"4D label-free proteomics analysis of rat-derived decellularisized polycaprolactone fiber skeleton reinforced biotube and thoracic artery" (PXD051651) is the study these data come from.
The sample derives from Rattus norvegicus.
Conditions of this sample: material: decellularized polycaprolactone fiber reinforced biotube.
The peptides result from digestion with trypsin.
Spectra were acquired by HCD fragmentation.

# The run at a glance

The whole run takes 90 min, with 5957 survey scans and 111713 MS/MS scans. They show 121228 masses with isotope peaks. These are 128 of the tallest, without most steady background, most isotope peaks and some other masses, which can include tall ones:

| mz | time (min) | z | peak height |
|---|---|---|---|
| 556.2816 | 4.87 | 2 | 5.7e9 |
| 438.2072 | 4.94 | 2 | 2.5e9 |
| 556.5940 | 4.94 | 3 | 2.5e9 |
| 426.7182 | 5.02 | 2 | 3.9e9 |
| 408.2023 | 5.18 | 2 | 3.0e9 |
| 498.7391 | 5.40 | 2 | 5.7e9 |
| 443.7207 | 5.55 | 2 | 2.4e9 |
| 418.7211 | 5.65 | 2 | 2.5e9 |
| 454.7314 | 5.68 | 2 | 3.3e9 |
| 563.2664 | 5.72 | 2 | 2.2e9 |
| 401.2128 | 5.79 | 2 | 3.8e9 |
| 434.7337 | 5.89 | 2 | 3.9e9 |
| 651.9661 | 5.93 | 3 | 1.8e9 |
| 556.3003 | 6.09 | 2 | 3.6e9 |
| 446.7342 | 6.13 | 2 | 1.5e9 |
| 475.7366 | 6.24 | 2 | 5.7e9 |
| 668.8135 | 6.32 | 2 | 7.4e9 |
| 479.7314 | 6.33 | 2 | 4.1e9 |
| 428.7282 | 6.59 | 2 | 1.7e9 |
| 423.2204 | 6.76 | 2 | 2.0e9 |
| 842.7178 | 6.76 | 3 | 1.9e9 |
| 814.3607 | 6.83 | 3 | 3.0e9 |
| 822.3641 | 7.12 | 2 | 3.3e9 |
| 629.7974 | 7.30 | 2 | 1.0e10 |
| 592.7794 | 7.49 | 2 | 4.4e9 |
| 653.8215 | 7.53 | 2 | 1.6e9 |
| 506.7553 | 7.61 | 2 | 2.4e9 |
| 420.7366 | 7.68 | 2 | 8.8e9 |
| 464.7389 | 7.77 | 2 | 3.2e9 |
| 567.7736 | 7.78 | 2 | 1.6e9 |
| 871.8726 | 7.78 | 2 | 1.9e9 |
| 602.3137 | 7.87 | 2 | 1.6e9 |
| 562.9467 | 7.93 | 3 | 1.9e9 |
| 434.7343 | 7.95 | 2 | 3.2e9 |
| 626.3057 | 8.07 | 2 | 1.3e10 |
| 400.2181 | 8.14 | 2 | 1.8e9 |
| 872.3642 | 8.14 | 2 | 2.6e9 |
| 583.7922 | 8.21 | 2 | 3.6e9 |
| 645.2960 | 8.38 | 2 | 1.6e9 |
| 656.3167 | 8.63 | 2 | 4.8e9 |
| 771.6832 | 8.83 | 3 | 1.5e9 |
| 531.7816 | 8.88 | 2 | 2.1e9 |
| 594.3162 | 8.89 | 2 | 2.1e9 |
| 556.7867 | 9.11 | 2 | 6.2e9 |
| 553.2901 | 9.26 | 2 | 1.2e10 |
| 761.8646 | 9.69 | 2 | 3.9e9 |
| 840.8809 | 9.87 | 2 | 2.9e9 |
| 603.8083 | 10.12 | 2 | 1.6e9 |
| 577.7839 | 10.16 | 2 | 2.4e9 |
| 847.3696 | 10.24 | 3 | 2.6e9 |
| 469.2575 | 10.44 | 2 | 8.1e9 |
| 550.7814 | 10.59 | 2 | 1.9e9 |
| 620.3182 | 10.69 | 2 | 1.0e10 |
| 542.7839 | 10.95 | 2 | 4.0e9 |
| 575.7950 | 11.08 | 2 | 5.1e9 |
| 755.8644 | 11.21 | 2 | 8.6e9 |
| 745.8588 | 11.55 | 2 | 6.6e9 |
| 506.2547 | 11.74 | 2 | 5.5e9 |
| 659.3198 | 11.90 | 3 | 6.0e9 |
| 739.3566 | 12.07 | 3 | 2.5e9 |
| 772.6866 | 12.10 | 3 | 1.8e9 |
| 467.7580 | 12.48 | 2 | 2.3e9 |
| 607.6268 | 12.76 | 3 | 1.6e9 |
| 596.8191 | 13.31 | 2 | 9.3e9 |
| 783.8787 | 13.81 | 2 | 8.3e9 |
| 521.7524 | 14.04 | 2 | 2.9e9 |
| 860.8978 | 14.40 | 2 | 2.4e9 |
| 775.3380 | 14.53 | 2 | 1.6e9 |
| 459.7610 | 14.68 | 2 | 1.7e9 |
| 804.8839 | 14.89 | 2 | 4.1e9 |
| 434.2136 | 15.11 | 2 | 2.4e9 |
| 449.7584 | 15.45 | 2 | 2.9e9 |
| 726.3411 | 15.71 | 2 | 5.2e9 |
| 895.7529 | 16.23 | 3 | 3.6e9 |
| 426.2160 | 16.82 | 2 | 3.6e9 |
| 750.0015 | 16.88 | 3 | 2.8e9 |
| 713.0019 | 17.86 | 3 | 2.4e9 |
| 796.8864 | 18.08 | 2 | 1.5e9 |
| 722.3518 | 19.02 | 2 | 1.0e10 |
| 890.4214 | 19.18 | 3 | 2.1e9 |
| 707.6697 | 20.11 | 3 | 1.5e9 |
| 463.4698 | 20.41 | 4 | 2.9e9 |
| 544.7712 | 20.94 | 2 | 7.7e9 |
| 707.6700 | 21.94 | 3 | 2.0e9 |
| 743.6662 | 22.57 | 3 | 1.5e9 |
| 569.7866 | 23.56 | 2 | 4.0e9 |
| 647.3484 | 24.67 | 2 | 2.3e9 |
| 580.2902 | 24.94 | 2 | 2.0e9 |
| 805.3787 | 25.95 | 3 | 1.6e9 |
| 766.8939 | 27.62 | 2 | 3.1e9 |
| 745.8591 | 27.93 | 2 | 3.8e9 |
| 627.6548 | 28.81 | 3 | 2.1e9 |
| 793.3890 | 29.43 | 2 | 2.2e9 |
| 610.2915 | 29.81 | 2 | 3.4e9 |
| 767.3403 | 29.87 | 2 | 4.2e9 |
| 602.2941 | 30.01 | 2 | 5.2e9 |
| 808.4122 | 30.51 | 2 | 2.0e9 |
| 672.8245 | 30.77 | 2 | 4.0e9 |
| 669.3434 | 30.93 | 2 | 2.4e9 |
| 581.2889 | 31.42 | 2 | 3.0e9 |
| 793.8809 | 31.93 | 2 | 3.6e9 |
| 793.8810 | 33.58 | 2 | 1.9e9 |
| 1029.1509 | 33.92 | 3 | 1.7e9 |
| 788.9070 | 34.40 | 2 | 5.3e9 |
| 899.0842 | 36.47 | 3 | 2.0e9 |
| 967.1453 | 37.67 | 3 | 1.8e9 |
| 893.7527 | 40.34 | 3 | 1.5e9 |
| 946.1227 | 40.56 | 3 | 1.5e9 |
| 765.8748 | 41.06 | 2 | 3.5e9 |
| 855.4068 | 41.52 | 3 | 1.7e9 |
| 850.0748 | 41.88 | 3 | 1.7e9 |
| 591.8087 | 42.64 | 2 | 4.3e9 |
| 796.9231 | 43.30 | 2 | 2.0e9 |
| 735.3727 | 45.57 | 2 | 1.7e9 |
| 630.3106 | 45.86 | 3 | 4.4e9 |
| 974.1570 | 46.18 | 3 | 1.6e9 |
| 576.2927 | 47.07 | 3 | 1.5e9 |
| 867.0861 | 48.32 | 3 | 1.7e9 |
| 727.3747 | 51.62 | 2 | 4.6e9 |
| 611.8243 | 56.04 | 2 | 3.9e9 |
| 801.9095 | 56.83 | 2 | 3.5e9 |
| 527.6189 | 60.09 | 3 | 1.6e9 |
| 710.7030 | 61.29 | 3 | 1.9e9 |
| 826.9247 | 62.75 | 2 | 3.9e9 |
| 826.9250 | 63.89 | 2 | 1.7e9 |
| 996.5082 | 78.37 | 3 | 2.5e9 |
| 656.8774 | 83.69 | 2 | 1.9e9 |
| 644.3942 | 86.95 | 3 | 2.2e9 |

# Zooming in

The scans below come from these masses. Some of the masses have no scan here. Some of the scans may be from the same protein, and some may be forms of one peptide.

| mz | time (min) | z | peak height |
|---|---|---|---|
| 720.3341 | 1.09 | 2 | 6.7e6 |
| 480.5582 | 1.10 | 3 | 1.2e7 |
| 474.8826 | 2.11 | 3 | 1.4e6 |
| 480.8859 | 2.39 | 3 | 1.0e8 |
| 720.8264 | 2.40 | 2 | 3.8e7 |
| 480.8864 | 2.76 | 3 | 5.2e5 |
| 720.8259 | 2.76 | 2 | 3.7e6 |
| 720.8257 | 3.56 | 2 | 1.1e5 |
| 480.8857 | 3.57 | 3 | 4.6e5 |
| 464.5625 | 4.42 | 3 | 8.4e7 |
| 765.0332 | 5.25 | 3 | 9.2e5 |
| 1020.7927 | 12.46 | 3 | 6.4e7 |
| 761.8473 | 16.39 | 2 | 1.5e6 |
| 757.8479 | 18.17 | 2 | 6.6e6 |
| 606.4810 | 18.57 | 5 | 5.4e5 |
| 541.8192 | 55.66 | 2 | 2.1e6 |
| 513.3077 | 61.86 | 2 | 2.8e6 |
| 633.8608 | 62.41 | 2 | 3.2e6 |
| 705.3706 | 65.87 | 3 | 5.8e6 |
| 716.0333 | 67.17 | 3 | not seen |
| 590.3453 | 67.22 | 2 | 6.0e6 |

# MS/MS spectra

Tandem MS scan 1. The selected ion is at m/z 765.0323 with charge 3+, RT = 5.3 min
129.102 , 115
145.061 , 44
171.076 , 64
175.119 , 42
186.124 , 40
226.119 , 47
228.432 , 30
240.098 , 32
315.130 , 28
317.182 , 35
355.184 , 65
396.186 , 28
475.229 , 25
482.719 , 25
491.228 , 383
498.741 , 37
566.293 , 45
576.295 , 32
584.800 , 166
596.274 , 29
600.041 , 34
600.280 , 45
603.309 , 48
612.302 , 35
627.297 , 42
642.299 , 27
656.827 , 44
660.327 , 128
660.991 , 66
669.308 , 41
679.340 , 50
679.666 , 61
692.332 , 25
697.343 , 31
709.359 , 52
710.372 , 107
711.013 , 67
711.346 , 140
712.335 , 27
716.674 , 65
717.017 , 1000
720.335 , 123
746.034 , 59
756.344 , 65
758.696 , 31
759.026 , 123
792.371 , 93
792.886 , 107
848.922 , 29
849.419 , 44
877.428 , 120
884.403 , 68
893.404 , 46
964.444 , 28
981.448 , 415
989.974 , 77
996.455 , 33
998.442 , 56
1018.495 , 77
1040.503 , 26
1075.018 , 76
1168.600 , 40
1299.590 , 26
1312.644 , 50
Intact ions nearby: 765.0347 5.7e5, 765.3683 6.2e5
What each peak is: nothing assigned
Candidate: unassigned

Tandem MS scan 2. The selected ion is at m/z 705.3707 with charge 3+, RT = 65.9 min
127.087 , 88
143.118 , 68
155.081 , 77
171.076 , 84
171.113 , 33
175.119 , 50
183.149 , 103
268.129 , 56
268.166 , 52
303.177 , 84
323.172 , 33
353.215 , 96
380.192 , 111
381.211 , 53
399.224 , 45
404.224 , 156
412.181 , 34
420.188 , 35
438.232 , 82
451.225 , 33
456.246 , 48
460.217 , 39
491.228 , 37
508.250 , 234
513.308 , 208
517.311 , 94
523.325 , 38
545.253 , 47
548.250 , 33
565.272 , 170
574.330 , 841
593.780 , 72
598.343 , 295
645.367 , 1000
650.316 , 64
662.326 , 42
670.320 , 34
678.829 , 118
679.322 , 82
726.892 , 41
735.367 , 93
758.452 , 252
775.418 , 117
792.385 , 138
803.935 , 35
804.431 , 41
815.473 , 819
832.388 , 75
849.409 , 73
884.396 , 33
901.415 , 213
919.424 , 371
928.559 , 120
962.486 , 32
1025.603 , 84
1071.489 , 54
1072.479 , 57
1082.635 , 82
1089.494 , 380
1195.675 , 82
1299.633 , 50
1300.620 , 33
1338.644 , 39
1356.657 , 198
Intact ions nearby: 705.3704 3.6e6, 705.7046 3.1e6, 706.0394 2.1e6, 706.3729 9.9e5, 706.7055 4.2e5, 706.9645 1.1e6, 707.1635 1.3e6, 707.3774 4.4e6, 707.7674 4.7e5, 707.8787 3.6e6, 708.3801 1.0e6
What each peak is:
- 645.367: y7
- 574.330: y6
- 815.473: y9
- 1089.494: b13
- 919.424: b11
- 598.343: y13++
- 758.452: y8
- 508.250: b6
- 901.415: b11-H2O
- 513.308: y11++
- 1356.657: b16
- 565.272: b7
- 404.224: y4
- 928.559: y10
- 775.418: y17++
- 380.192: b5
- 517.311: y5
- 127.087: a2
- 171.076: int(P[Oxidation]G)
- 303.177: y3
- 1025.603: y11
- 438.232: int(P[Oxidation]GPLG)
- 1195.675: y13
- 1082.635: y12
- 155.081: b2
- 832.388: b10
- 143.118: int(LG-CO)
- 1072.479: b13-NH3
- 268.129: int(GPP[Oxidation])
- 1071.489: b13-H2O
- 381.211: int(P[Oxidation]GPL)
- 268.166: int(GPL)
- 175.119: y1
- 1299.633: b15
- 662.326: b8
- 804.431: y18++ isotope
- 726.892: y16++
- 1338.644: b16-H2O
- 491.228: b6-NH3
- 803.935: y18++
- 171.113: int(LG)
- 548.250: b7-NH3
- 323.172: int(PPGA)
Candidate: GPPGAQGPP[Oxidation]GSP[Oxidation]GPLGIAGLTGAR
Match confidence: favoured, 65%
Close rivals: PGPGAQGPP[Oxidation]GSP[Oxidation]GPLGIAGLTGAR (outside chance, 5%)
The peaks leave doubt about the order of one residue pair.
Protein: Collagen alpha-1(III) chain (Col3a1, P13941), if the peptide is right

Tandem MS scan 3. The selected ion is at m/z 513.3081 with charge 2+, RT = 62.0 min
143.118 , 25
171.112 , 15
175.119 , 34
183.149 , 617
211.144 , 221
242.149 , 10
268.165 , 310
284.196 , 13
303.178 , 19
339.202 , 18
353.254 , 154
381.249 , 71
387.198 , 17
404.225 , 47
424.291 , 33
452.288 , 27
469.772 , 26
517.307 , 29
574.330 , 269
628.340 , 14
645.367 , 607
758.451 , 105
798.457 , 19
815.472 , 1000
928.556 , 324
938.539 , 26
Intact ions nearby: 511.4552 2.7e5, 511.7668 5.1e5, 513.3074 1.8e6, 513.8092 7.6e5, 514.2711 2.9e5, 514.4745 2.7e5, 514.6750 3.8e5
What each peak is:
- 815.472: y9
- 183.149: a2
- 645.367: y7
- 928.556: y10
- 268.165: b3
- 574.330: y6
- 211.144: b2
- 353.254: a4
- 758.451: y8
- 381.249: b4
- 404.225: y4
- 175.119: y1
- 424.291: a5
- 517.307: y5
- 452.288: b5
- 143.118: int(LG-CO)
- 303.178: y3
- 387.198: y4-NH3
- 171.112: int(LG)
- 628.340: y7-NH3
- 284.196: int(LGI)
- 242.149: int(GIA)
Candidate: PLGIAGLTGAR
Match confidence: secure, 99%
Protein: Collagen alpha-1(III) chain (Col3a1, P13941)

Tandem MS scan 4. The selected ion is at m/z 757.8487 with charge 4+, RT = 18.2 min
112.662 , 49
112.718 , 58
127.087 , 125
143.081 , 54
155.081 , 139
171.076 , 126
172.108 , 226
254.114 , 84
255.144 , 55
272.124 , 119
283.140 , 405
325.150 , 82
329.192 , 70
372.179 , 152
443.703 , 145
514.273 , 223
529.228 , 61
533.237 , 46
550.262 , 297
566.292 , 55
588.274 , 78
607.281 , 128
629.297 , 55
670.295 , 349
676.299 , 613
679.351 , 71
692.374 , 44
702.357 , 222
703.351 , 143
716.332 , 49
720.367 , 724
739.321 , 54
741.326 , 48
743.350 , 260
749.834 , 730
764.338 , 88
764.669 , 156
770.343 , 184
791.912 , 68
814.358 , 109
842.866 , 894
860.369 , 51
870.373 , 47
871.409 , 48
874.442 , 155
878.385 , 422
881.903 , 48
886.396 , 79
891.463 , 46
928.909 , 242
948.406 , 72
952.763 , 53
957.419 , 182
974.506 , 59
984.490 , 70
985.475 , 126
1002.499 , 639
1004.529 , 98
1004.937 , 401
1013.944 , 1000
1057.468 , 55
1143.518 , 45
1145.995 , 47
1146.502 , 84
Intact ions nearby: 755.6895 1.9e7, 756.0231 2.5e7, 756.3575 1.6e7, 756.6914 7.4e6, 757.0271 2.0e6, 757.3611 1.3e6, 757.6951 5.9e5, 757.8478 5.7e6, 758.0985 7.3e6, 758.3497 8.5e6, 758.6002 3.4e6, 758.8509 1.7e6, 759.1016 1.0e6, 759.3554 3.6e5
What each peak is:
- 1013.944: y21++
- 842.866: y17++
- 749.834: y15++
- 720.367: b8
- 1002.499: b11
- 676.299: y21+++
- 878.385: y18++
- 283.140: int(GPQ)
- 1004.937: y21-H2O++
- 550.262: b6
- 928.909: y19++
- 514.273: y5
- 702.357: b8-H2O
- 770.343: y24+++
- 957.419: y20++
- 874.442: b10
- 443.703: y9++
- 155.081: b2
- 607.281: b7
- 985.475: b11-NH3
- 171.076: int(P[Oxidation]G)
- 127.087: a2
- 272.124: int(P[Oxidation]GT)
- 814.358: y16++
- 1146.502: y24-NH3++
- 254.114: int(P[Oxidation]GT-H2O)
- 325.150: b4
- 886.396: y9
- 948.406: y20-H2O++
- 984.490: b11-H2O
- 329.192: y3
- 529.228: int(P[Oxidation]GTAGE)
- 974.506: a11
- 566.292: int(P[Oxidation]GPQGL)
- 1057.468: y11
- 629.297: y6
- 143.081: int(P[Oxidation]G-CO)
- 716.332: y7
- 741.326: y15-NH3++
- 1145.995: y24-H2O++
- 533.237: b6-NH3
- 692.374: a8
Candidate: GPP[Oxidation]GPQGLPGQP[Oxidation]GTAGEP[Oxidation]GRDGNP[Oxidation]GSDGQPGR
Match confidence: favoured, 65%
Protein: Collagen alpha-1(III) chain (Col3a1, P13941), if the peptide is right

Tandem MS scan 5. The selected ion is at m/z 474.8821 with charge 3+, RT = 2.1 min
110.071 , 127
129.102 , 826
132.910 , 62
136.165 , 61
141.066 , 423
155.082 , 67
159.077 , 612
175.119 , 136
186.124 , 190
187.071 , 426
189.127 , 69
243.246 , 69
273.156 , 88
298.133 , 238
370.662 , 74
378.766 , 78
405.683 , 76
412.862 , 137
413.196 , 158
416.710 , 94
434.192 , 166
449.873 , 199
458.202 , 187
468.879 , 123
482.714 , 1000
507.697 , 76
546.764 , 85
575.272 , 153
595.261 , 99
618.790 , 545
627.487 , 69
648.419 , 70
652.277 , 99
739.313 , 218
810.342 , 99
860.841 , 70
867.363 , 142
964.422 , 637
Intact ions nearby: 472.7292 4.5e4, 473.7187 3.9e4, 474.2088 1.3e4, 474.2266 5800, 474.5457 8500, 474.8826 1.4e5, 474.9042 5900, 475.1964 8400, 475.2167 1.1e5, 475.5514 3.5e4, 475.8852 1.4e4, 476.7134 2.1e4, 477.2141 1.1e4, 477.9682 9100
What each peak is:
- 482.714: y10++
- 964.422: y10
- 159.077: a2
- 618.790: y13++
- 187.071: b2
- 298.133: y5++
- 739.313: y7
- 186.124: int(GK)
- 458.202: y4
- 434.192: y9++
- 413.196: y13+++ isotope
- 575.272: y12++
- 867.363: y9
- 412.862: y13+++
- 175.119: y1
- 110.071: imm H
- 468.879: precursor-H2O+++
- 652.277: y6
- 810.342: y8
- 595.261: y5
- 273.156: int(SGK)
- 546.764: y11++
- 405.683: y8++
- 155.082: int(PG)
Candidate: GESGKPGASGHN[Ammonia-loss]GER
Match confidence: favoured, 70%
Protein: Collagen alpha-1(III) chain (Col3a1, P13941), if the peptide is right

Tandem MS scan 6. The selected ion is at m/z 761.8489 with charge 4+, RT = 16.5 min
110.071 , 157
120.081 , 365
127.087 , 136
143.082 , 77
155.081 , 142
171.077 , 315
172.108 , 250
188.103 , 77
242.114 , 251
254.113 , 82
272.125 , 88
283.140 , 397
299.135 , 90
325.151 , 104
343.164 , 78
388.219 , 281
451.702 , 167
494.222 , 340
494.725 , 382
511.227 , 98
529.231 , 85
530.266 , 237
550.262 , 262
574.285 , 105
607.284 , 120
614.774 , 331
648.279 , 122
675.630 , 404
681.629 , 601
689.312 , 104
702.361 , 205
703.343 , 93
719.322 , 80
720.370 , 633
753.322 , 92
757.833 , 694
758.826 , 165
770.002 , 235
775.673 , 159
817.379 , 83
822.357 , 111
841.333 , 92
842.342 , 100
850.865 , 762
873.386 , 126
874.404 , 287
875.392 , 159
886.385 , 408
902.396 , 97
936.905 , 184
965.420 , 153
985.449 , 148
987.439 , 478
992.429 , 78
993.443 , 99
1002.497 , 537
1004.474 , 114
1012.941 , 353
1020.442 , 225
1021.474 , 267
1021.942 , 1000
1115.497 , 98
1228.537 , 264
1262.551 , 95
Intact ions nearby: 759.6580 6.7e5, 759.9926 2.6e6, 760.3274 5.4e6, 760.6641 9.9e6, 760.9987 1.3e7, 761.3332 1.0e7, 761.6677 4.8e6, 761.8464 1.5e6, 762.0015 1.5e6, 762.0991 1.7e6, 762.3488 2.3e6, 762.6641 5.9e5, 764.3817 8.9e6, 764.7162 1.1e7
What each peak is:
- 1021.942: y21++
- 850.865: y17++
- 757.833: y15++
- 720.370: b8
- 681.629: y21+++
- 1002.497: b11
- 886.385: y18++
- 283.140: int(GPQ)
- 1012.941: y21-H2O++
- 171.077: int(P[Oxidation]G)
- 550.262: b6
- 242.114: int(QP[Oxidation])
- 530.266: y5
- 702.361: b8-H2O
- 936.905: y19++
- 451.702: y9++
- 775.673: y24+++
- 965.420: y20++
- 155.081: b2
- 127.087: a2
- 607.284: b7
- 822.357: y16++
- 325.151: b4
- 902.396: y9
- 703.343: b8-NH3
- 299.135: int(GQP[Oxidation])
- 272.125: int(P[Oxidation]GT)
- 254.113: int(P[Oxidation]GT-H2O)
- 343.164: int(P[Oxidation]GTA)
- 143.082: int(P[Oxidation]G-CO)
Candidate: GPP[Oxidation]GPQGLPGQP[Oxidation]GTAGEP[Oxidation]GRDGNP[Oxidation]GSDGQP[Oxidation]GR
Match confidence: outside chance, 35%
Protein: Collagen alpha-1(III) chain (Col3a1, P13941), if the peptide is right

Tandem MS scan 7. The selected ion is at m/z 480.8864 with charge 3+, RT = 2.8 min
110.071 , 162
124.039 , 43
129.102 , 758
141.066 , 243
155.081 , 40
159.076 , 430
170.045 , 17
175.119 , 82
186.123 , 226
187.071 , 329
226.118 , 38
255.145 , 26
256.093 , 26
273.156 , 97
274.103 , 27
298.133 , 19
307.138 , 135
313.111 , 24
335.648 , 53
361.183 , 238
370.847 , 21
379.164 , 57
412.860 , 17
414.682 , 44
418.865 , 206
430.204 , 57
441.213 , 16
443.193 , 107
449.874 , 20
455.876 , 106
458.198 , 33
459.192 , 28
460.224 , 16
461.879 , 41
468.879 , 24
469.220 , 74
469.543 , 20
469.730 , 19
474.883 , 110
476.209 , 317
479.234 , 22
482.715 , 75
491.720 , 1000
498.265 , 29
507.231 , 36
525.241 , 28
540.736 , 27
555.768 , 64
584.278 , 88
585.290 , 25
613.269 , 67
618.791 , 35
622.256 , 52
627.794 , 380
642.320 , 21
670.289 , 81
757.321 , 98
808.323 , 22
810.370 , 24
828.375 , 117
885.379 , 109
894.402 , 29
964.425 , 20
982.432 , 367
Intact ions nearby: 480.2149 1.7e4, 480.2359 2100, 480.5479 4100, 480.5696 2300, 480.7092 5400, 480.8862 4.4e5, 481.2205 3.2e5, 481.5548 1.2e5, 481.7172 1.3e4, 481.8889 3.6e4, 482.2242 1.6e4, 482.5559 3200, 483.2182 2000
What each peak is:
- 491.720: y10++
- 159.076: a2
- 627.794: y13++
- 982.432: y10
- 187.071: b2
- 476.209: y4
- 361.183: y3
- 186.123: int(GK)
- 418.865: y13+++
- 110.071: imm H
- 307.138: y5++
- 474.883: precursor-H2O+++
- 885.379: y9
- 443.193: y9++
- 757.321: y7
- 273.156: int(SGK)
- 584.278: y12++
- 175.119: y1
- 670.289: y6
- 482.715: y10-H2O++
- 613.269: y5
- 555.768: y11++
- 379.164: y7++
- 335.648: y6++
- 414.682: y8++
- 461.879: y14+++
- 155.081: int(PG)
- 226.118: int(PGA)
- 507.231: int(PGASGH)
- 618.791: y13-H2O++
- 458.198: y4-H2O
- 274.103: b3
- 540.736: b12++
- 256.093: b3-H2O
- 255.145: int(SGK-H2O)
- 810.370: b10-H2O
- 313.111: b4-H2O
- 964.425: y10-H2O
- 298.133: y5-H2O++
- 441.213: b5-H2O
Candidate: GESGKPGASGHN[Deamidated]GER
Match confidence: secure, 99%
Protein: Collagen alpha-1(III) chain (Col3a1, P13941)

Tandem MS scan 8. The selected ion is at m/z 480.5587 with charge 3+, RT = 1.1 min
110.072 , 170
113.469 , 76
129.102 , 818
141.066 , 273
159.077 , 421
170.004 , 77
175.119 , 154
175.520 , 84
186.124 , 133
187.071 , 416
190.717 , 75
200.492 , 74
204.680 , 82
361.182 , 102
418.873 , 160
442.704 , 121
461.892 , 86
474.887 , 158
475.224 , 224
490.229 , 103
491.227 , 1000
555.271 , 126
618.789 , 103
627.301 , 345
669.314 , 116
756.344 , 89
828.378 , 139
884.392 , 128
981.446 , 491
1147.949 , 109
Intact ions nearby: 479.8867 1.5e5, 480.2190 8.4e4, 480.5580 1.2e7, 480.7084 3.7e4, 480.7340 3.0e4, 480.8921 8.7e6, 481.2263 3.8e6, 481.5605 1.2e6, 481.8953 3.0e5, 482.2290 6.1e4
Relative to scan 7, this peptide measures about 0.98 Da lighter. Shared peaks include that scan's b2, y1 and y3. Moved by the same mass, divided by the ion's charge: scan 7's y4 to 475.224, y7 to 756.344, y9 to 884.392, y9++ to 442.704, y10 to 981.446.
What each peak is:
- 491.227: y10++
- 981.446: y10
- 159.077: a2
- 187.071: b2
- 627.301: y13++
- 475.224: y4
- 110.072: imm H
- 474.887: precursor-NH3+++
- 175.119: y1
- 828.378: b10
- 186.124: int(GK)
- 884.392: y9
- 555.271: y11++
- 442.704: y9++
- 618.789: y13-NH3++
- 361.182: y3
- 756.344: y7
Candidate: GESGKPGASGHNGER
Match confidence: secure, 99%
Protein: Collagen alpha-1(III) chain (Col3a1, P13941)

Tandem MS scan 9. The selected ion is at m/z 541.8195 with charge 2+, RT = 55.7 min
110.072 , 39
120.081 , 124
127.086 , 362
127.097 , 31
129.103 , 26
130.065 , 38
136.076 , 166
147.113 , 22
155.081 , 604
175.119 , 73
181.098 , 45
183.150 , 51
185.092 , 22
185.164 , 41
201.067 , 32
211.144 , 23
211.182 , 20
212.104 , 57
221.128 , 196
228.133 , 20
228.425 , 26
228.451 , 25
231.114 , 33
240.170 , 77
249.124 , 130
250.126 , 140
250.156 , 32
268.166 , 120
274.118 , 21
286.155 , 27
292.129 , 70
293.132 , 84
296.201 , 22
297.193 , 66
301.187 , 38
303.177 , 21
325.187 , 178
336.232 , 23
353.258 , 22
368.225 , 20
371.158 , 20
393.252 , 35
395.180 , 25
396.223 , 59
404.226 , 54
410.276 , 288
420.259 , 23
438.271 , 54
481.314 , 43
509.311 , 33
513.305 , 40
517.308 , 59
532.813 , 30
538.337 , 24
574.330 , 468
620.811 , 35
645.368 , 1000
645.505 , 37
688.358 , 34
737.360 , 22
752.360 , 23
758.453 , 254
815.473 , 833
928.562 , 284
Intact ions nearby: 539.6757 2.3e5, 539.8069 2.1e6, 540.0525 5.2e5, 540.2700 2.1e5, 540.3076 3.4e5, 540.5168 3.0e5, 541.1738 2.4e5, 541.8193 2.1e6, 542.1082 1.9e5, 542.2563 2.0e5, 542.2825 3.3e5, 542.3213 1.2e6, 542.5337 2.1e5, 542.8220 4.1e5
Against scan 3, this peptide measures about 57.02 Da heavier. The peaks in common include scan 3's y3, y4, y5, y6, y7, y8, y9 and y10. Moved by the same mass: scan 3's b2 to 268.166 (b3 here), b3 to 325.187 (b4 here), b4 to 438.271 (b5 here), b5 to 509.311 (b6 here).
What each peak is:
- 645.368: y7
- 815.473: y9
- 155.081: b2
- 574.330: y6
- 127.086: a2
- 410.276: a5
- 928.562: y10
- 758.453: y8
- 325.187: b4
- 268.166: b3
- 240.170: a3
- 175.119: y1
- 297.193: a4
- 517.308: y5
- 438.271: b5
- 404.226: y4
- 183.150: int(PL-CO)
- 481.314: a6
- 513.305: y11++
- 509.311: b6
- 250.156: b3-H2O
- 532.813: precursor-H2O++
- 286.155: y3-NH3
- 420.259: b5-H2O
- 211.144: int(PL)
- 303.177: y3
Candidate: GPLGIAGLTGAR
Match confidence: secure, 99%
Protein: Collagen alpha-1(III) chain (Col3a1, P13941)

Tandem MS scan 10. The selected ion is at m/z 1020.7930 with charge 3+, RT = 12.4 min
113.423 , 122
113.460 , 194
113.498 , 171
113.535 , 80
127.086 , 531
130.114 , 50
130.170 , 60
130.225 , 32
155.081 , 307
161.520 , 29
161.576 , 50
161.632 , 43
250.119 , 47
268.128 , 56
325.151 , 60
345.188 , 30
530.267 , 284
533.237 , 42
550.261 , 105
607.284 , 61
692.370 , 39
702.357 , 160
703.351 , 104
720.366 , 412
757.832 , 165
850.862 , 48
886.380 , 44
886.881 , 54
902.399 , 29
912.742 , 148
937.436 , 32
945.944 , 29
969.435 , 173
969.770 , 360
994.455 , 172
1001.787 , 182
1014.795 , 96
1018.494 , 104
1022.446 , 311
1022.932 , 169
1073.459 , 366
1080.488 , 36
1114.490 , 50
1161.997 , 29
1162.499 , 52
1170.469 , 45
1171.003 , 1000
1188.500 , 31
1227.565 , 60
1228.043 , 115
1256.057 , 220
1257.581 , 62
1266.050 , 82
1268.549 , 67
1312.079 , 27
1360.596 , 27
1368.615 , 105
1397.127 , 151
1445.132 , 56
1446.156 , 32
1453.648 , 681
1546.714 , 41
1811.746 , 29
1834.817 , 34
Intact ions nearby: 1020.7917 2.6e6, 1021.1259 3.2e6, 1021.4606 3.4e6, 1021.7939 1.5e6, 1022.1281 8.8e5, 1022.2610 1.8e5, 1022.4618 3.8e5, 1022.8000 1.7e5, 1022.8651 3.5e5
What each peak is:
- 1171.003: y24++
- 1453.648: y30++
- 127.086: a2
- 720.366: b8
- 1073.459: y11
- 969.770: y30+++ isotope
- 155.081: b2
- 530.267: y5
- 1256.057: y26++
- 1001.787: y31+++
- 969.435: y30+++
- 994.455: b21++
- 757.832: y15++
- 702.357: b8-H2O
- 1397.127: y29++
- 1368.615: y28++
- 550.261: b6
- 1018.494: b11
- 1014.795: precursor-H2O+++
- 1266.050: b27++
- 607.284: b7
- 325.151: b4
- 268.128: b3
- 1445.132: y30-NH3++
- 886.881: y18++ isotope
- 1162.499: y24-NH3++
- 1114.490: y23++
- 850.862: y17++
- 250.119: b3-H2O
- 1170.469: y12-H2O
- 886.380: y18++
- 533.237: b6-NH3
- 1546.714: b17
- 692.370: a8
- 345.188: y3
- 1161.997: y24-H2O++
- 902.399: y9
Candidate: GPP[Oxidation]GPQGLP[Oxidation]GQP[Oxidation]GTAGEP[Oxidation]GRDGNP[Oxidation]GSDGQP[Oxidation]GR
Match confidence: favoured, 75%
Protein: Collagen alpha-1(III) chain (Col3a1, P13941), if the peptide is right

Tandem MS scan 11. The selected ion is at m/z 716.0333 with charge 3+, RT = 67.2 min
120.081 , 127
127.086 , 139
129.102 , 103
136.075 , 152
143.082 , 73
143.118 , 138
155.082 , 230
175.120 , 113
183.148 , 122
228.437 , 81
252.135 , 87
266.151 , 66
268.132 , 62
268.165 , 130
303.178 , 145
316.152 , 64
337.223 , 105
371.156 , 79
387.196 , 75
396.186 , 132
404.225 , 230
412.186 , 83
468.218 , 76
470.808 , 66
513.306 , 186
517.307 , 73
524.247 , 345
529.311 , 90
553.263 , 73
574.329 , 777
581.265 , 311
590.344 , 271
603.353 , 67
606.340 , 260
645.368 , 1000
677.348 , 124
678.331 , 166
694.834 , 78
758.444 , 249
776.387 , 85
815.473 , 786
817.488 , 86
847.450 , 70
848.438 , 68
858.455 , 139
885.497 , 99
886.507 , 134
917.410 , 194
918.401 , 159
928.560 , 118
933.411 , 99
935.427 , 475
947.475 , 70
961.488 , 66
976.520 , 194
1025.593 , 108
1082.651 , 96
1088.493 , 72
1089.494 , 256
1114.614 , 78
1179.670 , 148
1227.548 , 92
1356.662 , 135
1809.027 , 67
What each peak is: nothing assigned
Candidate: unassigned

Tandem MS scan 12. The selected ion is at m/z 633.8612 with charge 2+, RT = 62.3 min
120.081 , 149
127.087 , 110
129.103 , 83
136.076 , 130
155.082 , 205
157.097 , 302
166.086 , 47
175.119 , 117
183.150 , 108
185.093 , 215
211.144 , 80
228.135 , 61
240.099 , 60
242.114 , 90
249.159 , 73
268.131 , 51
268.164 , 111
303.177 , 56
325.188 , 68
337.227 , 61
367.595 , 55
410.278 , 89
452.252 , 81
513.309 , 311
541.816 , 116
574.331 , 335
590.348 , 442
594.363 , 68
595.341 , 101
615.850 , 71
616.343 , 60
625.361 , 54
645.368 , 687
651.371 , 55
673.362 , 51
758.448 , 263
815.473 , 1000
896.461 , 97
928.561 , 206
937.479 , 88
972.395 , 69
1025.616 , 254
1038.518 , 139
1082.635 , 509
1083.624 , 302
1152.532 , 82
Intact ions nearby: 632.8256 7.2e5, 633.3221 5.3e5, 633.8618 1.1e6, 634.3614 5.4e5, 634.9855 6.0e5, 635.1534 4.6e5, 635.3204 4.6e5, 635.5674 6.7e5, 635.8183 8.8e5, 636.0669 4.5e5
Relative to scan 9, this peptide measures about 184.08 Da heavier. Recurring here: scan 9's y1, y3, y6, y7, y8, y9, y10 and y11++. Shifted by that mass: scan 9's b3 to 452.252 (b5 here).
What each peak is:
- 815.473: y9
- 645.368: y7
- 1082.635: y12
- 590.348: y13++
- 574.331: y6
- 513.309: y11++
- 157.097: a2
- 758.448: y8
- 1025.616: y11
- 185.093: b2
- 928.561: y10
- 155.082: int(PG)
- 175.119: y1
- 541.816: y12++
- 268.164: int(GPL)
- 127.087: int(PG-CO)
- 183.150: int(PL-CO)
- 242.114: b3
- 452.252: b5
- 211.144: int(PL)
- 325.188: int(GPLG)
- 303.177: y3
Candidate: SPGPLGIAGLTGAR
Match confidence: secure, 99%
Protein: Collagen alpha-1(III) chain (Col3a1, P13941)

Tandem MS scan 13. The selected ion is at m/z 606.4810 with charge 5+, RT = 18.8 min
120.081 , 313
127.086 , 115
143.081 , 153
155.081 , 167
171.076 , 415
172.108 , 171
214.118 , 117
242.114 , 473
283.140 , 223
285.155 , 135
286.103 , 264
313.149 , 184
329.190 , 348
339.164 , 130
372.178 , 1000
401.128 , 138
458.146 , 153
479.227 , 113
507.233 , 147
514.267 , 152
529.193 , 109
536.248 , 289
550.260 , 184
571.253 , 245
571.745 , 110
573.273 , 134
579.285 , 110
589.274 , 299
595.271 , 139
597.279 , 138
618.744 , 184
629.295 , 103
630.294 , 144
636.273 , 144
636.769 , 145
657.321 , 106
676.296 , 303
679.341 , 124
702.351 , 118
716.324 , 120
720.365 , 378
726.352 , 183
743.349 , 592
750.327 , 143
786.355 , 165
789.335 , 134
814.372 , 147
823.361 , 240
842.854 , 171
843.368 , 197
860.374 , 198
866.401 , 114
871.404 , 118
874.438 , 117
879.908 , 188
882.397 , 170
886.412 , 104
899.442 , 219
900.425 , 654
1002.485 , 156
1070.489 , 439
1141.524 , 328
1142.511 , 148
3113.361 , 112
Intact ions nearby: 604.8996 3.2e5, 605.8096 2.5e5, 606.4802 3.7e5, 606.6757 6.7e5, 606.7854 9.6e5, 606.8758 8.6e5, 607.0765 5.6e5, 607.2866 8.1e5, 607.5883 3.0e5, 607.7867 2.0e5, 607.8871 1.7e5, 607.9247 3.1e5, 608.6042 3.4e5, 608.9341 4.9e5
What each peak is:
- 720.365: b8
- 329.190: y3
- 676.296: y21+++
- 589.274: b7-H2O
- 283.140: int(GPQ)
- 550.260: b6
- 842.854: y17++
- 155.081: b2
- 1002.485: b11
- 514.267: y5
- 814.372: y16++
- 716.324: y7
- 702.351: b8-H2O
- 874.438: b10
- 127.086: a2
- 886.412: y9
- 629.295: y6
Candidate: GPP[Oxidation]GPQGLPGQP[Oxidation]GTAGEP[Oxidation]GRDGNP[Oxidation]GSDGQPGR
Match confidence: outside chance, 35%
Protein: Collagen alpha-1(III) chain (Col3a1, P13941), if the peptide is right

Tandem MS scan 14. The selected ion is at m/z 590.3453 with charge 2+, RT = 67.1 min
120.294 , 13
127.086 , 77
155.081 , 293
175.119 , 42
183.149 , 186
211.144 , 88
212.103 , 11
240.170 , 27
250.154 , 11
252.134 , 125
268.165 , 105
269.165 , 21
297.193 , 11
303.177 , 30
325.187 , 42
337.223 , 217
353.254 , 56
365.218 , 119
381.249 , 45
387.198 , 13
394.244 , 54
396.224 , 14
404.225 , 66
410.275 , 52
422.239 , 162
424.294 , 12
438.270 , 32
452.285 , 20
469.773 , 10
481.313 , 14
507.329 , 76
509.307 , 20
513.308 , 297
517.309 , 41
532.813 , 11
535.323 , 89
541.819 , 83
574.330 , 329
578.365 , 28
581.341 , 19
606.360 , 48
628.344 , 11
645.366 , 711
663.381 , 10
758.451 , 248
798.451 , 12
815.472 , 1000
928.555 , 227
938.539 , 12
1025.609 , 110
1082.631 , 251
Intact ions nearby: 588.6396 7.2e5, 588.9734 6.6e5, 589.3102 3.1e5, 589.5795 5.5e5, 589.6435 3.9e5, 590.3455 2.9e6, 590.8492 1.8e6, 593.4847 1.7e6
Against scan 12, the neutral mass is about 87.03 Da lighter. The peaks in common include scan 12's y7, y8, y9, y10, y11, y11++, y12 and y12++. Shifted by that mass: that scan's b3 to 155.081 (b2 here), b5 to 365.218 (b4 here).
What each peak is:
- 815.472: y9
- 645.366: y7
- 574.330: y6
- 513.308: y11++
- 155.081: b2
- 1082.631: y12
- 758.451: y8
- 928.555: y10
- 337.223: a4
- 183.149: int(PL-CO)
- 422.239: b5
- 252.134: b3
- 365.218: b4
- 1025.609: y11
- 268.165: int(GPL)
- 535.323: b6
- 211.144: int(PL)
- 541.819: y12++
- 127.086: a2
- 507.329: a6
- 404.225: y4
- 394.244: a5
- 606.360: b7
- 381.249: int(PLGI)
- 325.187: int(GPLG)
- 175.119: y1
- 517.309: y5
- 303.177: y3
- 578.365: a7
- 452.285: int(PLGIA)
- 509.307: int(PLGIAG)
- 581.341: precursor-H2O++
- 387.198: y4-NH3
- 798.451: y9-NH3
- 628.344: y7-NH3
- 532.813: y12-H2O++
- 663.381: b8
Candidate: PGPLGIAGLTGAR
Match confidence: secure, 99%
Protein: Collagen alpha-1(III) chain (Col3a1, P13941)

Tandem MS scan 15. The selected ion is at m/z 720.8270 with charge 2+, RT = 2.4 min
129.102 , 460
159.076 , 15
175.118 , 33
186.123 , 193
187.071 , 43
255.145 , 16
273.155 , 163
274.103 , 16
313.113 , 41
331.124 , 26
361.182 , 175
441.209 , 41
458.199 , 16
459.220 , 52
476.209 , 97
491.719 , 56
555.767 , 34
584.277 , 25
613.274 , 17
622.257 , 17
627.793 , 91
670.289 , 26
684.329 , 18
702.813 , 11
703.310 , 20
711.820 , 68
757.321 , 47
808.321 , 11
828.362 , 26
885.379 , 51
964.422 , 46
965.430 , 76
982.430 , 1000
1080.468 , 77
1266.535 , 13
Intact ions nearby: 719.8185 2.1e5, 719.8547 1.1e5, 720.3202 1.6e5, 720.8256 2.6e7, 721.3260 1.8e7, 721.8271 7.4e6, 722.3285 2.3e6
The same neutral mass as scan 7, in a different charge state and at about the same time. Shared peaks include scan 7's y6, y7, y9, y10, y10++, y11++, y12++ and y13++.
What each peak is:
- 982.430: y10
- 186.123: int(GK)
- 361.182: y3
- 273.155: int(SGK)
- 476.209: y4
- 627.793: y13++
- 1080.468: b12
- 711.820: precursor-H2O++
- 491.719: y10++
- 459.220: b5
- 885.379: y9
- 757.321: y7
- 964.422: y10-H2O
- 187.071: b2
- 441.209: b5-H2O
- 313.113: b4-H2O
- 555.767: y11++
- 175.118: y1
- 828.362: y8
- 670.289: y6
- 331.124: b4
- 584.277: y12++
- 684.329: b8
- 274.103: b3
- 255.145: int(SGK-H2O)
- 458.199: y4-H2O
- 159.076: a2
- 1266.535: b14
Candidate: GESGKPGASGHN[Deamidated]GER
Match confidence: secure, 99%
Protein: Collagen alpha-1(III) chain (Col3a1, P13941)

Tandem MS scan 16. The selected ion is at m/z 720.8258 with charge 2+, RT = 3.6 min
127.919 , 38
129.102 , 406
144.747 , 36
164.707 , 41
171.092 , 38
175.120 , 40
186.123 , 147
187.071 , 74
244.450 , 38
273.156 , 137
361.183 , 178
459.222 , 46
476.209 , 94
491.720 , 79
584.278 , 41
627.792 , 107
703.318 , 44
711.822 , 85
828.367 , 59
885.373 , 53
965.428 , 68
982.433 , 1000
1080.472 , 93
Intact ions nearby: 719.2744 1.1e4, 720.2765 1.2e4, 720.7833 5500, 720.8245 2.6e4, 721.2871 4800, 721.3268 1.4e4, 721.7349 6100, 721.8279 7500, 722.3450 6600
The same neutral mass as scan 7, at another charge. Shared peaks include scan 7's y1, y3, y4, y9, y10, y10++, y12++ and y13++.
What each peak is:
- 982.433: y10
- 361.183: y3
- 186.123: int(GK)
- 273.156: int(SGK)
- 627.792: y13++
- 476.209: y4
- 1080.472: b12
- 711.822: precursor-H2O++
- 491.720: y10++
- 187.071: b2
- 828.367: y8
- 885.373: y9
- 459.222: b5
- 584.278: y12++
- 175.120: y1
Candidate: GESGKPGASGHN[Deamidated]GER
Match confidence: secure, 99%
Protein: Collagen alpha-1(III) chain (Col3a1, P13941)

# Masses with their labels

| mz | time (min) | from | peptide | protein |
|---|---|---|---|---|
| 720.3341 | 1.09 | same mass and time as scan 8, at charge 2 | GESGKPGASGHNGER | Col3a1 |
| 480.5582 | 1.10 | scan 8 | GESGKPGASGHNGER | Col3a1 |
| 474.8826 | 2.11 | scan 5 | GESGKPGASGHN[Ammonia-loss]GER (uncertain) | Col3a1, if the peptide is right |
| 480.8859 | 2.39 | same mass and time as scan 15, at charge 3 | GESGKPGASGHN[Deamidated]GER | Col3a1 |
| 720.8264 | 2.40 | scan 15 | GESGKPGASGHN[Deamidated]GER | Col3a1 |
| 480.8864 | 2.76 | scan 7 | GESGKPGASGHN[Deamidated]GER | Col3a1 |
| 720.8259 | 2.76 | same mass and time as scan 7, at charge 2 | GESGKPGASGHN[Deamidated]GER | Col3a1 |
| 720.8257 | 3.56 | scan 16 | GESGKPGASGHN[Deamidated]GER | Col3a1 |
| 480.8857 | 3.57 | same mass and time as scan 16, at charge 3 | GESGKPGASGHN[Deamidated]GER | Col3a1 |
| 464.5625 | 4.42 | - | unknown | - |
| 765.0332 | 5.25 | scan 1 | unknown | - |
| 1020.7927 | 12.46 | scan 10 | GPP[Oxidation]GPQGLP[Oxidation]GQP[Oxidation]GTAGEP[Oxidation]GRDGNP[Oxidation]GSDGQP[Oxidation]GR (uncertain) | Col3a1, if the peptide is right |
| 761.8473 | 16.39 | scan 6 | GPP[Oxidation]GPQGLPGQP[Oxidation]GTAGEP[Oxidation]GRDGNP[Oxidation]GSDGQP[Oxidation]GR (only a guess) | Col3a1, if the peptide is right |
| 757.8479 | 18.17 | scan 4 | GPP[Oxidation]GPQGLPGQP[Oxidation]GTAGEP[Oxidation]GRDGNP[Oxidation]GSDGQPGR (uncertain) | Col3a1, if the peptide is right |
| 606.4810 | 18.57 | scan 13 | GPP[Oxidation]GPQGLPGQP[Oxidation]GTAGEP[Oxidation]GRDGNP[Oxidation]GSDGQPGR (only a guess) | Col3a1, if the peptide is right |
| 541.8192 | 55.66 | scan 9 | GPLGIAGLTGAR | Col3a1 |
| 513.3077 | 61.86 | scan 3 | PLGIAGLTGAR | Col3a1 |
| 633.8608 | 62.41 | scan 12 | SPGPLGIAGLTGAR | Col3a1 |
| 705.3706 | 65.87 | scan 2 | GPPGAQGPP[Oxidation]GSP[Oxidation]GPLGIAGLTGAR (uncertain) | Col3a1, if the peptide is right |
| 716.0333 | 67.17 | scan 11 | unknown | - |
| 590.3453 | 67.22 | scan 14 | PGPLGIAGLTGAR | Col3a1 |

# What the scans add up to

- Scans 3, 7, 8, 9, 12, 14, 15 and 16: 5 peptides of Collagen alpha-1(III) chain (Col3a1, P13941). These scans cover residues 942-955 and 977-991 of its 1463 residues. Scans 2, 4, 5, 6, 10 and 13 may belong here too.